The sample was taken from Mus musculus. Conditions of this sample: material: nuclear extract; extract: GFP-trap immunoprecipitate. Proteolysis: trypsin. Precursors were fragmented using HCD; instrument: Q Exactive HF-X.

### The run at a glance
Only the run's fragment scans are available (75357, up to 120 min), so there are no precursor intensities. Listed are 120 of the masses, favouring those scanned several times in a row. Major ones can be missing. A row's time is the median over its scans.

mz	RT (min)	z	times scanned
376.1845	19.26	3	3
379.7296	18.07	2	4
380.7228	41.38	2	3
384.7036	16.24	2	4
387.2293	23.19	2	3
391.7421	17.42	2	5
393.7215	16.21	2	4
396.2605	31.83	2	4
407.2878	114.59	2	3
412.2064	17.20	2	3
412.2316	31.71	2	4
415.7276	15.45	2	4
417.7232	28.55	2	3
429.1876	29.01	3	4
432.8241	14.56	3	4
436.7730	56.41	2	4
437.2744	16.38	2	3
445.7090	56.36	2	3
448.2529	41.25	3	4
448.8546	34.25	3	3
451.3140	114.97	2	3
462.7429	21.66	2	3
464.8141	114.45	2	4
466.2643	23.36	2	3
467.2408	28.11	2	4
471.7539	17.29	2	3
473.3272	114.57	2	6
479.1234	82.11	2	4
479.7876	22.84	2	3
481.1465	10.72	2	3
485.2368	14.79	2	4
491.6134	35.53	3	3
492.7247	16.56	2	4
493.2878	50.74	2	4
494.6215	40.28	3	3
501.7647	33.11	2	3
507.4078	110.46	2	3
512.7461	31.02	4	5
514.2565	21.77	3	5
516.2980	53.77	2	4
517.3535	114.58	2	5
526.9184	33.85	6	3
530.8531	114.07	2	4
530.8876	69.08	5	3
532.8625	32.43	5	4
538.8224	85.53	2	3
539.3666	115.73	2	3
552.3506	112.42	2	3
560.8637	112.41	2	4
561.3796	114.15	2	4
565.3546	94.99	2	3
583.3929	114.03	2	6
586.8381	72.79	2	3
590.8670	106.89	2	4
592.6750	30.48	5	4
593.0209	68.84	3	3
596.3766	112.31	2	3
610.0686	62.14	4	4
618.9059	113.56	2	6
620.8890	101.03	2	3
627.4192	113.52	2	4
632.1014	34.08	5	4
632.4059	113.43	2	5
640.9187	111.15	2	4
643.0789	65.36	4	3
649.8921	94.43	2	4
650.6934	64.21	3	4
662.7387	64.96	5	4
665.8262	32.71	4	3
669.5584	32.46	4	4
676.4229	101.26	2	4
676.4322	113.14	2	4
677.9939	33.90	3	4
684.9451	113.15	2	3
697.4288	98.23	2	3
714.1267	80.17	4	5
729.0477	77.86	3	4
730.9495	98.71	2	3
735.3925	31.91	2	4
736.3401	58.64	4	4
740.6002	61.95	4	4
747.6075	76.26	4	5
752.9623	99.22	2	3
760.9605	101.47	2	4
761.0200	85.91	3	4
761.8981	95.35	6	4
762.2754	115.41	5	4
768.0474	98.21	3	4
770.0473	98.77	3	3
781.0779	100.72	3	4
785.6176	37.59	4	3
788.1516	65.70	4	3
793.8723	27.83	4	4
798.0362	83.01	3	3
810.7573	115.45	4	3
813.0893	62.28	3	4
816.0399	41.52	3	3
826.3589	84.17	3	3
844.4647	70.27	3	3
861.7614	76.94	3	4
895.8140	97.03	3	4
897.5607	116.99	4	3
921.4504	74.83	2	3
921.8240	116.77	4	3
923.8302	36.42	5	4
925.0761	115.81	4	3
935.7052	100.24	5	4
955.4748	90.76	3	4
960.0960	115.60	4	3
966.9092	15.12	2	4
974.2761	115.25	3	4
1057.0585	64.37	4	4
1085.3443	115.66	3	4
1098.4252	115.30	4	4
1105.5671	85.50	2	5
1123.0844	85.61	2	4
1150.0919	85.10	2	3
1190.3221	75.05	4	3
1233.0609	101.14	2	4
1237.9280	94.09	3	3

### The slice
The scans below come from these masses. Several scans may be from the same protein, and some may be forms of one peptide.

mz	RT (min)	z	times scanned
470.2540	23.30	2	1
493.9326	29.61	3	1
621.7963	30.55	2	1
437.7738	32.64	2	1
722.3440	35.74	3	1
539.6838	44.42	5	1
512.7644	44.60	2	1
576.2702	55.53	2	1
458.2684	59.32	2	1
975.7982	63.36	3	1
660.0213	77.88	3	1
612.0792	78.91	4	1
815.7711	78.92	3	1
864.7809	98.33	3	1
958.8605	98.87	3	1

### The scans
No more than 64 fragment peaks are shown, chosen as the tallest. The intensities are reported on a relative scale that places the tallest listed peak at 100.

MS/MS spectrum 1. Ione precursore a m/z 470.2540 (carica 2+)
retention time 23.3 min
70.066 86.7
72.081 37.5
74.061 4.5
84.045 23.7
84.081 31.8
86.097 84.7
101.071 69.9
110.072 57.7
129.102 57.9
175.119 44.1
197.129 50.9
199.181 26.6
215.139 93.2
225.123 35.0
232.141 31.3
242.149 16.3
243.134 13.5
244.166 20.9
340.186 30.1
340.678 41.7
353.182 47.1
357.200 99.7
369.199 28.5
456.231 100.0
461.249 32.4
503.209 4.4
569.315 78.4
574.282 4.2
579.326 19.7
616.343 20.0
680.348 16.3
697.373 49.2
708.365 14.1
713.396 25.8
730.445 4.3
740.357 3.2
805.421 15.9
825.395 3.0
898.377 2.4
Top hit: ELQLSHGR
Assignment confidence: high, 99%
Could also be: -
Source protein: Germinal-center associated nuclear protein (Mcm3ap, Q9WUU9)
Identified fragments: immonium E-18 (84.045); immonium L/I (86.097); immonium Q (101.071); immonium H (110.072); y1 (175.119); a2 (215.139); b2-18 (225.123); y2 (232.141); internal-LQ (242.149); b2 (243.134); y6-18(2+) (340.186); y6-17(2+) (340.678); b3-18 (353.182); y3 (369.199); y4 (456.231); precursor-18(2+) (461.249); y5 (569.315); y6-17 (680.348); y6 (697.373); b6 (708.365)

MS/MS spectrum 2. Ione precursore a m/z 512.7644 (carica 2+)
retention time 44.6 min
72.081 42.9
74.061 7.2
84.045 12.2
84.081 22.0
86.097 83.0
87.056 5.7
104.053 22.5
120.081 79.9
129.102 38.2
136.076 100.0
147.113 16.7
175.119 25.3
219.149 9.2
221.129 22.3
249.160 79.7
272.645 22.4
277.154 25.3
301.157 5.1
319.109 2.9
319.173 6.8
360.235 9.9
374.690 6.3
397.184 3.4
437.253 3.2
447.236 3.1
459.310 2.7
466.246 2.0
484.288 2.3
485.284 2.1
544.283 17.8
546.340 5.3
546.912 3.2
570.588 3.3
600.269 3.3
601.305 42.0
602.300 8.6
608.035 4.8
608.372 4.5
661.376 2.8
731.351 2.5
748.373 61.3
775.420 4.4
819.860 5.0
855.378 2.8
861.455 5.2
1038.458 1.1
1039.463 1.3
Top hit: YLFGPQGSR
Assignment confidence: high, 99%
Could also be: -
Source protein: Developmental pluripotency-associated protein 5A (Dppa5a, Q9CQS7) (or a close relative)
Identified fragments: immonium Q-17 (84.045); immonium L/I (86.097); immonium F (120.081); immonium Y (136.076); y1 (175.119); a2 (249.160); y5(2+) (272.645); b2 (277.154); y6(2+) (301.157); y3 (319.173); y7(2+) (374.690); y5 (544.283); y6 (601.305); y7-17 (731.351); y7 (748.373); y8 (861.455)

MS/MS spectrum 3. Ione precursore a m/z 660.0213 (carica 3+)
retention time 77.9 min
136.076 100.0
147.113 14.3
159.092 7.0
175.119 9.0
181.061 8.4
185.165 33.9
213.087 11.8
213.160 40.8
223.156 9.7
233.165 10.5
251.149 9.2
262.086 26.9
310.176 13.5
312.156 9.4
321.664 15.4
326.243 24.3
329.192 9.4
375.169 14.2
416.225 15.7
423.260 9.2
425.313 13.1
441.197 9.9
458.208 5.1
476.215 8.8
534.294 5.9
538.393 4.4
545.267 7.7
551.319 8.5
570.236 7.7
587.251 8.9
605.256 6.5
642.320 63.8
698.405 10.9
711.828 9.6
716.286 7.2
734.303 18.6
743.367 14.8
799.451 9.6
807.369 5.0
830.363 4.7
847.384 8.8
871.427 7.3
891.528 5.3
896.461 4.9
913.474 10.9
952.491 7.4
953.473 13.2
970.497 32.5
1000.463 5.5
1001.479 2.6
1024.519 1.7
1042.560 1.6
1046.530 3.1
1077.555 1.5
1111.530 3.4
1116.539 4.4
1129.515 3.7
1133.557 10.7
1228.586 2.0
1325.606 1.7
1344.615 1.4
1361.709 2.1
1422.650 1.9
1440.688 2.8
Top hit: LVLVLPDVEEQTPESPGR
Assignment confidence: high, 99%
Could also be: -
Source protein: Germinal-center associated nuclear protein (Mcm3ap, Q9WUU9)
Identified fragments: y1 (175.119); a2 (185.165); b2 (213.160); internal-PDV (312.156); y6(2+) (321.664); b3 (326.243); y3 (329.192); y4 (416.225); b4 (425.313); internal-PDVE (441.197); b5 (538.393); y5 (545.267); internal-PDVEE (570.236); y6 (642.320); y13-18(2+) (711.828); y7 (743.367); y8 (871.427); y9 (1000.463); y10 (1129.515); y11 (1228.586); y12-18 (1325.606); y13-18 (1422.650)
Further peaks fit a co-eluting peptide: NM(+15.99)LTEELYGNTFQLYK (3+), giving y1 (147.113); b2 (262.086); y2 (310.176); b3 (375.169); y3 (423.260); b4 (476.215); y4 (551.319); b5 (605.256); b6 (734.303); b7 (847.384); y7 (913.474); y8 (970.497); y9 (1133.557)

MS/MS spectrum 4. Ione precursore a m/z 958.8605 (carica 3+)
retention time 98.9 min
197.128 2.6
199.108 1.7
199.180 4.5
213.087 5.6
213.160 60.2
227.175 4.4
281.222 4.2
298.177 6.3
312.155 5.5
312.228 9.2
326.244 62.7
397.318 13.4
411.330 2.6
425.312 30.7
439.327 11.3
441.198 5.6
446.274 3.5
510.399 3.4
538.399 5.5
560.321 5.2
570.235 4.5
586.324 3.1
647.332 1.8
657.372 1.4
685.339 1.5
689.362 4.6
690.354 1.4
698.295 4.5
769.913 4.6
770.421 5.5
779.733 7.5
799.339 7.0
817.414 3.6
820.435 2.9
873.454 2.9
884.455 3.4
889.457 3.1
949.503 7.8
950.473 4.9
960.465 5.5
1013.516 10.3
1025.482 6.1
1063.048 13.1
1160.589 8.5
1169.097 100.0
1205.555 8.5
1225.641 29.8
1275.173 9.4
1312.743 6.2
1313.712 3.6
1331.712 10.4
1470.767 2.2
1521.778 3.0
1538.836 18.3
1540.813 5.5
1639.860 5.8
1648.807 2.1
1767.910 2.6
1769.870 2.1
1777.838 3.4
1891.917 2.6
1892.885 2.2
Against scan 3, the neutral mass is about 896.52 Da heavier. Shared peaks include that scan's b2, b3, b4 and b5. Moved by the same mass, divided by the ion's charge: that scan's y4 to 1312.743 (y11 here), y6 to 1538.836 (y13 here), y6(2+) to 769.913 (y13(2+) here), y7 to 1639.860 (y14 here), y8 to 1767.910 (y15 here).
Top hit: LVLVLPDVEEQTPESPGRILENWLK
Assignment confidence: high, 99%
Could also be: -
Source protein: Germinal-center associated nuclear protein (Mcm3ap, Q9WUU9)
Identified fragments: internal-TP (199.108); internal-IL-28 (199.180); internal-PD (213.087); b2 (213.160); internal-IL (227.175); internal-PDV (312.155); internal-VLV (312.228); b3 (326.244); a4 (397.318); b4 (425.312); internal-PDVE (441.198); y3 (446.274); a5 (510.399); b5 (538.399); y4 (560.321); y5 (689.362); internal-PDVEEQ (698.295); y13(2+) (769.913); y13(2+) 13C (770.421); y14(2+) (820.435); y17(2+) (1013.516); y18(2+) (1063.048); y20-17(2+) (1160.589); y20(2+) (1169.097); y21(2+) (1225.641); y22(2+) (1275.173); y11 (1312.743); y23(2+) (1331.712); y13-17 (1521.778); y13 (1538.836); y14 (1639.860); y15 (1767.910)

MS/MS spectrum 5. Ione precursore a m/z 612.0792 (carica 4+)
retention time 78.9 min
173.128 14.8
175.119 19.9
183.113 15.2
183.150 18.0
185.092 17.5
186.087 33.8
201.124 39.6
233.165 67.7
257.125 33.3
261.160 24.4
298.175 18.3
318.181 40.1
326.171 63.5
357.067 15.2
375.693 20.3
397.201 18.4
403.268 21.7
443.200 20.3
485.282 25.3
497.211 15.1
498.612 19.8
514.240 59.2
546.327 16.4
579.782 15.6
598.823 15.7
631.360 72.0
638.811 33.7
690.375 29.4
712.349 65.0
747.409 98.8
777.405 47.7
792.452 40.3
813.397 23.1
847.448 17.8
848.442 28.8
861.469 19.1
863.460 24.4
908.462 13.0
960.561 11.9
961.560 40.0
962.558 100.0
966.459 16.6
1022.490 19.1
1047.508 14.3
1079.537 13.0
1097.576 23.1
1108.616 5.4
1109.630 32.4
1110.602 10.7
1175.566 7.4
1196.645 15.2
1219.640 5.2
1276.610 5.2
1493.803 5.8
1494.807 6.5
Top hit: NAAWAPLDLPSIVSEHLPMKQK
Assignment confidence: fairly high, 90%
Could also be: -
Source protein: Germinal-center associated nuclear protein (Mcm3ap, Q9WUU9)
Identified fragments: b2 (186.087); b3 (257.125); internal-LPS (298.175); internal-PLD (326.171); y3 (403.268); b4 (443.200); b5-17 (497.211); y13(3+) (498.612); b5 (514.240); y10(2+) (598.823); y5 (631.360); y12-17(2+) (690.375); y13(2+) (747.409); y15(2+) (861.469); y9 (1097.576); y10 (1196.645); y13 (1493.803); y13 13C (1494.807)

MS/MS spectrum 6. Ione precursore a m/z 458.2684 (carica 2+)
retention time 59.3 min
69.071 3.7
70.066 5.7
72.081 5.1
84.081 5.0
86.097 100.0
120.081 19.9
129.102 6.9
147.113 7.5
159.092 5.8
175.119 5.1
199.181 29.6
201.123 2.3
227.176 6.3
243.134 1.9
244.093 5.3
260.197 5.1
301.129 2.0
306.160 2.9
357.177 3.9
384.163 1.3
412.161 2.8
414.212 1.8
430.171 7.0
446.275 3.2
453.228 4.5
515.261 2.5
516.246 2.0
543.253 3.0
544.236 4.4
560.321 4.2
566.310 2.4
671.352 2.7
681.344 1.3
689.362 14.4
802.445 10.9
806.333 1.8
Relative to scan 4, this peptide measures about 1959.04 Da lighter. The peaks in common include scan 4's y3, y4 and y5.
Top hit: ILENWLK
Assignment confidence: high, 99%
Could also be: -
Source protein: Germinal-center associated nuclear protein (Mcm3ap, Q9WUU9)
Identified fragments: immonium K-17 (84.081); immonium L/I (86.097); y1-18 (129.102); y1 (147.113); immonium W (159.092); a2 (199.181); b2 (227.176); internal-LE (243.134); internal-EN (244.093); y2 (260.197); internal-NW (301.129); internal-LEN (357.177); internal-ENW-18 (412.161); internal-NWL (414.212); internal-ENW (430.171); y3 (446.275); internal-LENW (543.253); y4 (560.321); y5-18 (671.352); y5 (689.362); y6 (802.445)

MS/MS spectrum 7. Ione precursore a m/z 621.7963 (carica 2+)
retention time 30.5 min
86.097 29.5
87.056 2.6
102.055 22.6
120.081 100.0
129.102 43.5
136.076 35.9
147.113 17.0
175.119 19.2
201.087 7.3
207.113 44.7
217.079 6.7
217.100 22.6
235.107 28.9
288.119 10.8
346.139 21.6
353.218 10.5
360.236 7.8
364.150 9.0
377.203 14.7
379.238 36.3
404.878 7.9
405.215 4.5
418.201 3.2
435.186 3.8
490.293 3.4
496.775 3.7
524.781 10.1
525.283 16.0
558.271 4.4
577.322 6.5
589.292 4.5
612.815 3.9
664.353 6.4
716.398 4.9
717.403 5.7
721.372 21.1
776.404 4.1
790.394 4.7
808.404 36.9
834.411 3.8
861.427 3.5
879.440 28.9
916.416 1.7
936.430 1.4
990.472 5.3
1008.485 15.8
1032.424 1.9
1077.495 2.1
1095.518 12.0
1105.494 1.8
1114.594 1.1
Top hit: FSEASGSSLTEK
Assignment confidence: high, 99%
Could also be: -
Source protein: Germinal-center associated nuclear protein (Mcm3ap, Q9WUU9)
Identified fragments: immonium L/I (86.097); immonium E (102.055); immonium F (120.081); y1-18 (129.102); y1 (147.113); internal-EA (201.087); a2 (207.113); b2 (235.107); internal-SEA (288.119); b3-18 (346.139); b3 (364.150); y3 (377.203); b4 (435.186); y5 (577.322); y6 (664.353); y7 (721.372); y8-18 (790.394); y8 (808.404); y9-18 (861.427); y9 (879.440); y10-18 (990.472); y10 (1008.485); y11 (1095.518)

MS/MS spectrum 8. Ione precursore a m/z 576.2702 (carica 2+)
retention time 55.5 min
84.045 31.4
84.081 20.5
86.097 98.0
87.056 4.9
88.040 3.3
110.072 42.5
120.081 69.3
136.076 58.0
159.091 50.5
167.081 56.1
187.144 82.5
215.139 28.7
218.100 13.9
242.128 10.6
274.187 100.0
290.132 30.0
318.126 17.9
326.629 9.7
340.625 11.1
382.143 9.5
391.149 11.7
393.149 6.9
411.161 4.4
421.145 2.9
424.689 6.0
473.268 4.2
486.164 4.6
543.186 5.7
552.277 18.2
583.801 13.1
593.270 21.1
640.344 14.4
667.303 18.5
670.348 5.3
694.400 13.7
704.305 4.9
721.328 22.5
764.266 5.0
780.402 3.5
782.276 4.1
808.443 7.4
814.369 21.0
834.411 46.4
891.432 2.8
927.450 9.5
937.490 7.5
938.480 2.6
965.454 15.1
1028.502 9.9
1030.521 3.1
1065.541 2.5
Top hit: WMLQSMAER
Assignment confidence: high, 98%
Could also be: -
Source protein: Developmental pluripotency-associated protein 5A (Dppa5a, Q9CQS7)
Identified fragments: immonium E-18 (84.045); immonium L/I (86.097); immonium W (159.091); a2 (290.132); b2 (318.126); y5 (593.270); y6-17 (704.305); y6 (721.328); y7 (834.411); y8 (965.454)
Further peaks fit a co-eluting peptide: QMEDGHTLFDYDVR (3+), giving y2 (274.187); y4 (552.277); y5 (667.303); y6 (814.369); y7 (927.450); y8 (1028.502)

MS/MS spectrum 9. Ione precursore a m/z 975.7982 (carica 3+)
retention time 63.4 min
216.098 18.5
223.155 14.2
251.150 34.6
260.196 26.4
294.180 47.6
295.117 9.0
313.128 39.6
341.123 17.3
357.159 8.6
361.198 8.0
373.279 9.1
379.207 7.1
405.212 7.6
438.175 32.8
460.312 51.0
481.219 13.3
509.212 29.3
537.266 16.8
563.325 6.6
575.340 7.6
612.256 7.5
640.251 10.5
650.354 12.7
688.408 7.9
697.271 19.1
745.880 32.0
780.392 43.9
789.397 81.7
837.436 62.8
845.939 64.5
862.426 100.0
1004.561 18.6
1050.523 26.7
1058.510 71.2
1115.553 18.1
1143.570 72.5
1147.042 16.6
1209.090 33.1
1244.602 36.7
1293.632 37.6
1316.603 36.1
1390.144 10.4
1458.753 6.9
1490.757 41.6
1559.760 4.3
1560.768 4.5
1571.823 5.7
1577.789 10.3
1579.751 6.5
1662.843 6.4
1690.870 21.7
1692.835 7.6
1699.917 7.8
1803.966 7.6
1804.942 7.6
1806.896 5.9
Top hit: not identified
Several fragments fit a peptide of similar m/z: HLQLAIRGDEELDSLIK (2+), giving b2 (251.150); y2 (260.196); y3 (373.279); b3 (379.207); y4 (460.312); y5 (575.340); b9 (1004.561); b13 (1490.757); b14 (1577.789); b15 (1690.870); y15 (1699.917); b16 (1803.966)

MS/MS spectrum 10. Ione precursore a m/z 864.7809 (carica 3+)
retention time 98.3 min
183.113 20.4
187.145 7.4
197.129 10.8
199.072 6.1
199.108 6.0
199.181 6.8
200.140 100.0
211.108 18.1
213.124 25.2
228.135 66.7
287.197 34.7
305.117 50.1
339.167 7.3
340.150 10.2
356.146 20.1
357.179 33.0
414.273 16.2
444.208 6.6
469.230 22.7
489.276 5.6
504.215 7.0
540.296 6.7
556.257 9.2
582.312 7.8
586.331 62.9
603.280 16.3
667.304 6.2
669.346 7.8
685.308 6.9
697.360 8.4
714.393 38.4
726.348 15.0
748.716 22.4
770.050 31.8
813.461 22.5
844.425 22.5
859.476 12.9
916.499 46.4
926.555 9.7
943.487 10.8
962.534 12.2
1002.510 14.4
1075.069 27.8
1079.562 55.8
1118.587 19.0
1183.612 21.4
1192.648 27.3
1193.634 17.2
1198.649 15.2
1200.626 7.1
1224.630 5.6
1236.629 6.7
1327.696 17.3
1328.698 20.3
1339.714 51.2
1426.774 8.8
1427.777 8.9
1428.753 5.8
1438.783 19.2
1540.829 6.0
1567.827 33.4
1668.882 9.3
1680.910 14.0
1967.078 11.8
Top hit: NLESPEELIEVFIYGSQNNKIR
Assignment confidence: high, 99%
Could also be: -
Source protein: Developmental pluripotency-associated protein 5A (Dppa5a, Q9CQS7)
Identified fragments: a2 (200.140); b2-17 (211.108); b2 (228.135); b3-18 (339.167); b3-17 (340.150); internal-PEE (356.146); b3 (357.179); b4 (444.208); internal-PEEL (469.230); internal-IEVF (489.276); internal-PEELI (582.312); y7 (859.476); y8 (916.499); y18(2+) (1075.069); y9 (1079.562); y19(2+) (1118.587); y10 (1192.648); y11 (1339.714); y12 (1438.783); y13 (1567.827); y14 (1680.910)

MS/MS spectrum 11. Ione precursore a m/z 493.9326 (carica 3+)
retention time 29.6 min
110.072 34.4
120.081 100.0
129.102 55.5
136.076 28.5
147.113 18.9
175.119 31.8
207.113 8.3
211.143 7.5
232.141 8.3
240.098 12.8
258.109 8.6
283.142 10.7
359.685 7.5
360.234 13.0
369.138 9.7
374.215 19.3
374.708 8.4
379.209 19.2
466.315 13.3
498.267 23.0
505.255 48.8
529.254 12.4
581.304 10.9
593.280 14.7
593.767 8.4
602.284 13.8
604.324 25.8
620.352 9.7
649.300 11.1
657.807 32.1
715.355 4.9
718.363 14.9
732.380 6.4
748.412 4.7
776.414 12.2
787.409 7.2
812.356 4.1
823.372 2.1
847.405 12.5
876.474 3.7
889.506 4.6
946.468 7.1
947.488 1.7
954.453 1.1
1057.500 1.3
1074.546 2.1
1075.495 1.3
Top hit: LQHIQQQVMAQR
Assignment confidence: high, 99%
Could also be: -
Source protein: Transcription intermediary factor 1-alpha (Trim24, Q64127)
Identified fragments: immonium H (110.072); y1 (175.119); y3 (374.215); b6(2+) (374.708); b3 (379.209); internal-IQQQ (498.267); y4 (505.255); y5 (604.324); b5 (620.352); y6-17 (715.355); y6 (732.380); b6 (748.412); b7 (876.474)

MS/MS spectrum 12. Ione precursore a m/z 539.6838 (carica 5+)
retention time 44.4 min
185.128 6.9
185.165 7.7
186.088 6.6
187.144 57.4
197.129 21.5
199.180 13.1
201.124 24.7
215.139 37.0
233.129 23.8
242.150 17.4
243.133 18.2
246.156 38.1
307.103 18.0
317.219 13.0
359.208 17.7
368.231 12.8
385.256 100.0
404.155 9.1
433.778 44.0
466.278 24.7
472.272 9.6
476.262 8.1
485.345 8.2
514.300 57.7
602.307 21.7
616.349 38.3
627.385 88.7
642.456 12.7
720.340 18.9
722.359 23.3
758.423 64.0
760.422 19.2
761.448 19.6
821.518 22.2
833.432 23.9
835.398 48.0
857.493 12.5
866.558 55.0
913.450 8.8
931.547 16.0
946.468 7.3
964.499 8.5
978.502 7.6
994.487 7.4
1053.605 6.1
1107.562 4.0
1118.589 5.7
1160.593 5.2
Top hit: GSSGSSSKPAGADSTHKVPVVMLEPIR
Assignment confidence: low, 60%
Could also be: another sequence or form [low, 40%]
Source protein: Transcription intermediary factor 1-alpha (Trim24, Q64127), if the peptide is right
Identified fragments: y3-17 (368.231); y3 (385.256); internal-THKV (466.278); y4 (514.300); y5 (627.385); y6 (758.423); y7 (857.493); y9 (1053.605)

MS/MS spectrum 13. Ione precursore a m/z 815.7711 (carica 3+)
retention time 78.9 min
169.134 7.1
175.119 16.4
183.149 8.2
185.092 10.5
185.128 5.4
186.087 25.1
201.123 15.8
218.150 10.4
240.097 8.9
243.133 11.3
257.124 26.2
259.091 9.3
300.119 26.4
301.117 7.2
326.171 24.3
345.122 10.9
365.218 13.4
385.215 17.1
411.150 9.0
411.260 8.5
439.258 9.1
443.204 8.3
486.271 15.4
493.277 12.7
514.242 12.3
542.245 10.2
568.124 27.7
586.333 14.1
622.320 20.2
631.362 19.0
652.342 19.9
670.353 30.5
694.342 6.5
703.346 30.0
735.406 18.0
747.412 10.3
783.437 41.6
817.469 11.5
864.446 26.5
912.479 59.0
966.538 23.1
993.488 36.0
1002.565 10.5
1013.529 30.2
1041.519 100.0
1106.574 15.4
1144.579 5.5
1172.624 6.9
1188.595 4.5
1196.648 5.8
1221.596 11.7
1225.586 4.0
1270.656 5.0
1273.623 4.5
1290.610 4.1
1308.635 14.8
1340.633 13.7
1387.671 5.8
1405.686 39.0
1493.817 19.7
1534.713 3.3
Same neutral mass as scan 5, in a different charge state and at about the same time. Shared peaks include that scan's b2, b3, b4, b5, y5, y10, y13 and y13(2+).
Top hit: NAAWAPLDLPSIVSEHLPMKQK
Assignment confidence: fairly high, 90%
Could also be: -
Source protein: Germinal-center associated nuclear protein (Mcm3ap, Q9WUU9)
Identified fragments: b2 (186.087); b3-17 (240.097); b3 (257.124); b4 (443.204); b5 (514.242); y5 (631.362); y13(2+) (747.412); y17(2+) (966.538); y10 (1196.648); y13 (1493.817)

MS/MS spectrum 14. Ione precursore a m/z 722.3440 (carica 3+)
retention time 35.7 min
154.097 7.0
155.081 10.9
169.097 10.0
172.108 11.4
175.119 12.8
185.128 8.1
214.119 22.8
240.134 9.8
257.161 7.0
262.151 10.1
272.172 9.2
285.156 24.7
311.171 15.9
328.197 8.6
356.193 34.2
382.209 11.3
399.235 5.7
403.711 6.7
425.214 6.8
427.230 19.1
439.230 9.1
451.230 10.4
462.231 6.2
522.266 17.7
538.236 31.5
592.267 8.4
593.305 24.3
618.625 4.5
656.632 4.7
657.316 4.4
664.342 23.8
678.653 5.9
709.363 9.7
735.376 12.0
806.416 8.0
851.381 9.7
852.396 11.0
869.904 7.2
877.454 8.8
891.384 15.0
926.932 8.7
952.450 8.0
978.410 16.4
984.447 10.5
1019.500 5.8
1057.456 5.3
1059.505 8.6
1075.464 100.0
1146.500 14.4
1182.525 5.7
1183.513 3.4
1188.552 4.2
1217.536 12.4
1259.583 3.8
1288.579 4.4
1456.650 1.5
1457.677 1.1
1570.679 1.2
Top hit: AAAAAAPAGGPAAAAPSGENEAESR
Assignment confidence: high, 99%
Could also be: -
Source protein: Transcription intermediary factor 1-alpha (Trim24, Q64127)
Identified fragments: internal-GP (155.081); internal-AP (169.097); y1 (175.119); b3 (214.119); internal-AAP (240.134); a4 (257.161); y2 (262.151); b4 (285.156); internal-AAAP (311.171); a5 (328.197); b5 (356.193); internal-PAAAA (382.209); a6 (399.235); b6 (427.230); internal-PAGGPA (451.230); y4 (462.231); y10(2+) (538.236); b10 (709.363); b11 (806.416); y19(2+) (869.904); b12 (877.454); y8 (891.384); y9 (978.410); y10-18 (1057.456); y10 (1075.464); y11 (1146.500); y12 (1217.536); y13 (1288.579)

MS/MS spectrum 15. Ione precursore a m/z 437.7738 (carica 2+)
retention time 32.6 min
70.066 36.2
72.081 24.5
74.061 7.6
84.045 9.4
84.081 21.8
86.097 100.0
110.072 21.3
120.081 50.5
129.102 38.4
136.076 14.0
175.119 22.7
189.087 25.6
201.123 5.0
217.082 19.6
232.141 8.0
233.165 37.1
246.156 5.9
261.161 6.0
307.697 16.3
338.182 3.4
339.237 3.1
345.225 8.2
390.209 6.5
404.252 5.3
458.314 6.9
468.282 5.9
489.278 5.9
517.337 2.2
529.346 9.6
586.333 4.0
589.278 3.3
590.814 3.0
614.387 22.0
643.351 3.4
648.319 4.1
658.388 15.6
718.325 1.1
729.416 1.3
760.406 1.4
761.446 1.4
Top hit: LFPLKEK
Assignment confidence: fairly high, 95%
Could also be: -
Source protein: Germinal-center associated nuclear protein (Mcm3ap, Q9WUU9)
Identified fragments: immonium P (70.066); immonium E-18 (84.045); immonium K-17 (84.081); immonium L/I (86.097); immonium F (120.081); y1-18 (129.102); a2 (233.165); b2 (261.161); y5(2+) (307.697); internal-PLK (339.237); y3 (404.252); internal-PLKE (468.282); y4 (517.337); y5 (614.387); y6 (761.446)

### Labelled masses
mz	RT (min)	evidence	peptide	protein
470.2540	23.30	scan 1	ELQLSHGR	Mcm3ap
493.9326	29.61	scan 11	LQHIQQQVMAQR	Trim24
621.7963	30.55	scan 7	FSEASGSSLTEK	Mcm3ap
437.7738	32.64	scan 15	LFPLKEK	Mcm3ap
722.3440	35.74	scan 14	AAAAAAPAGGPAAAAPSGENEAESR	Trim24
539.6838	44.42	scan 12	GSSGSSSKPAGADSTHKVPVVMLEPIR (uncertain)	Trim24, if the peptide is right
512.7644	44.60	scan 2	YLFGPQGSR	Dppa5a (or a close relative)
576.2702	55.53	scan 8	WMLQSMAER	Dppa5a
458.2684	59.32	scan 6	ILENWLK	Mcm3ap
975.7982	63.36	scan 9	unlabelled	-
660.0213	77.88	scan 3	LVLVLPDVEEQTPESPGR	Mcm3ap
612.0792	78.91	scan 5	NAAWAPLDLPSIVSEHLPMKQK	Mcm3ap
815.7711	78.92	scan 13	NAAWAPLDLPSIVSEHLPMKQK	Mcm3ap
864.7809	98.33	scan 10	NLESPEELIEVFIYGSQNNKIR	Dppa5a
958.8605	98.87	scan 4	LVLVLPDVEEQTPESPGRILENWLK	Mcm3ap

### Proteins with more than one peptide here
- Scans 1, 3, 4, 5, 6, 7, 13 and 15: 7 peptides of Germinal-center associated nuclear protein (Mcm3ap, Q9WUU9). These scans cover residues 507-513, 1327-1348, 1354-1378, 1794-1801 and 1929-1940 of its 1971 residues.
- Scans 2, 8 and 10: 3 peptides of Developmental pluripotency-associated protein 5A (Dppa5a, Q9CQS7). These scans cover residues 36-44, 60-81 and 84-92 of its 118 residues. 1 of the peptides could also come from a close relative.
- Scans 11 and 14: 2 peptides of Transcription intermediary factor 1-alpha (Trim24, Q64127). These scans cover residues 8-32 and 470-481 of its 1051 residues. Scan 12 may belong here too.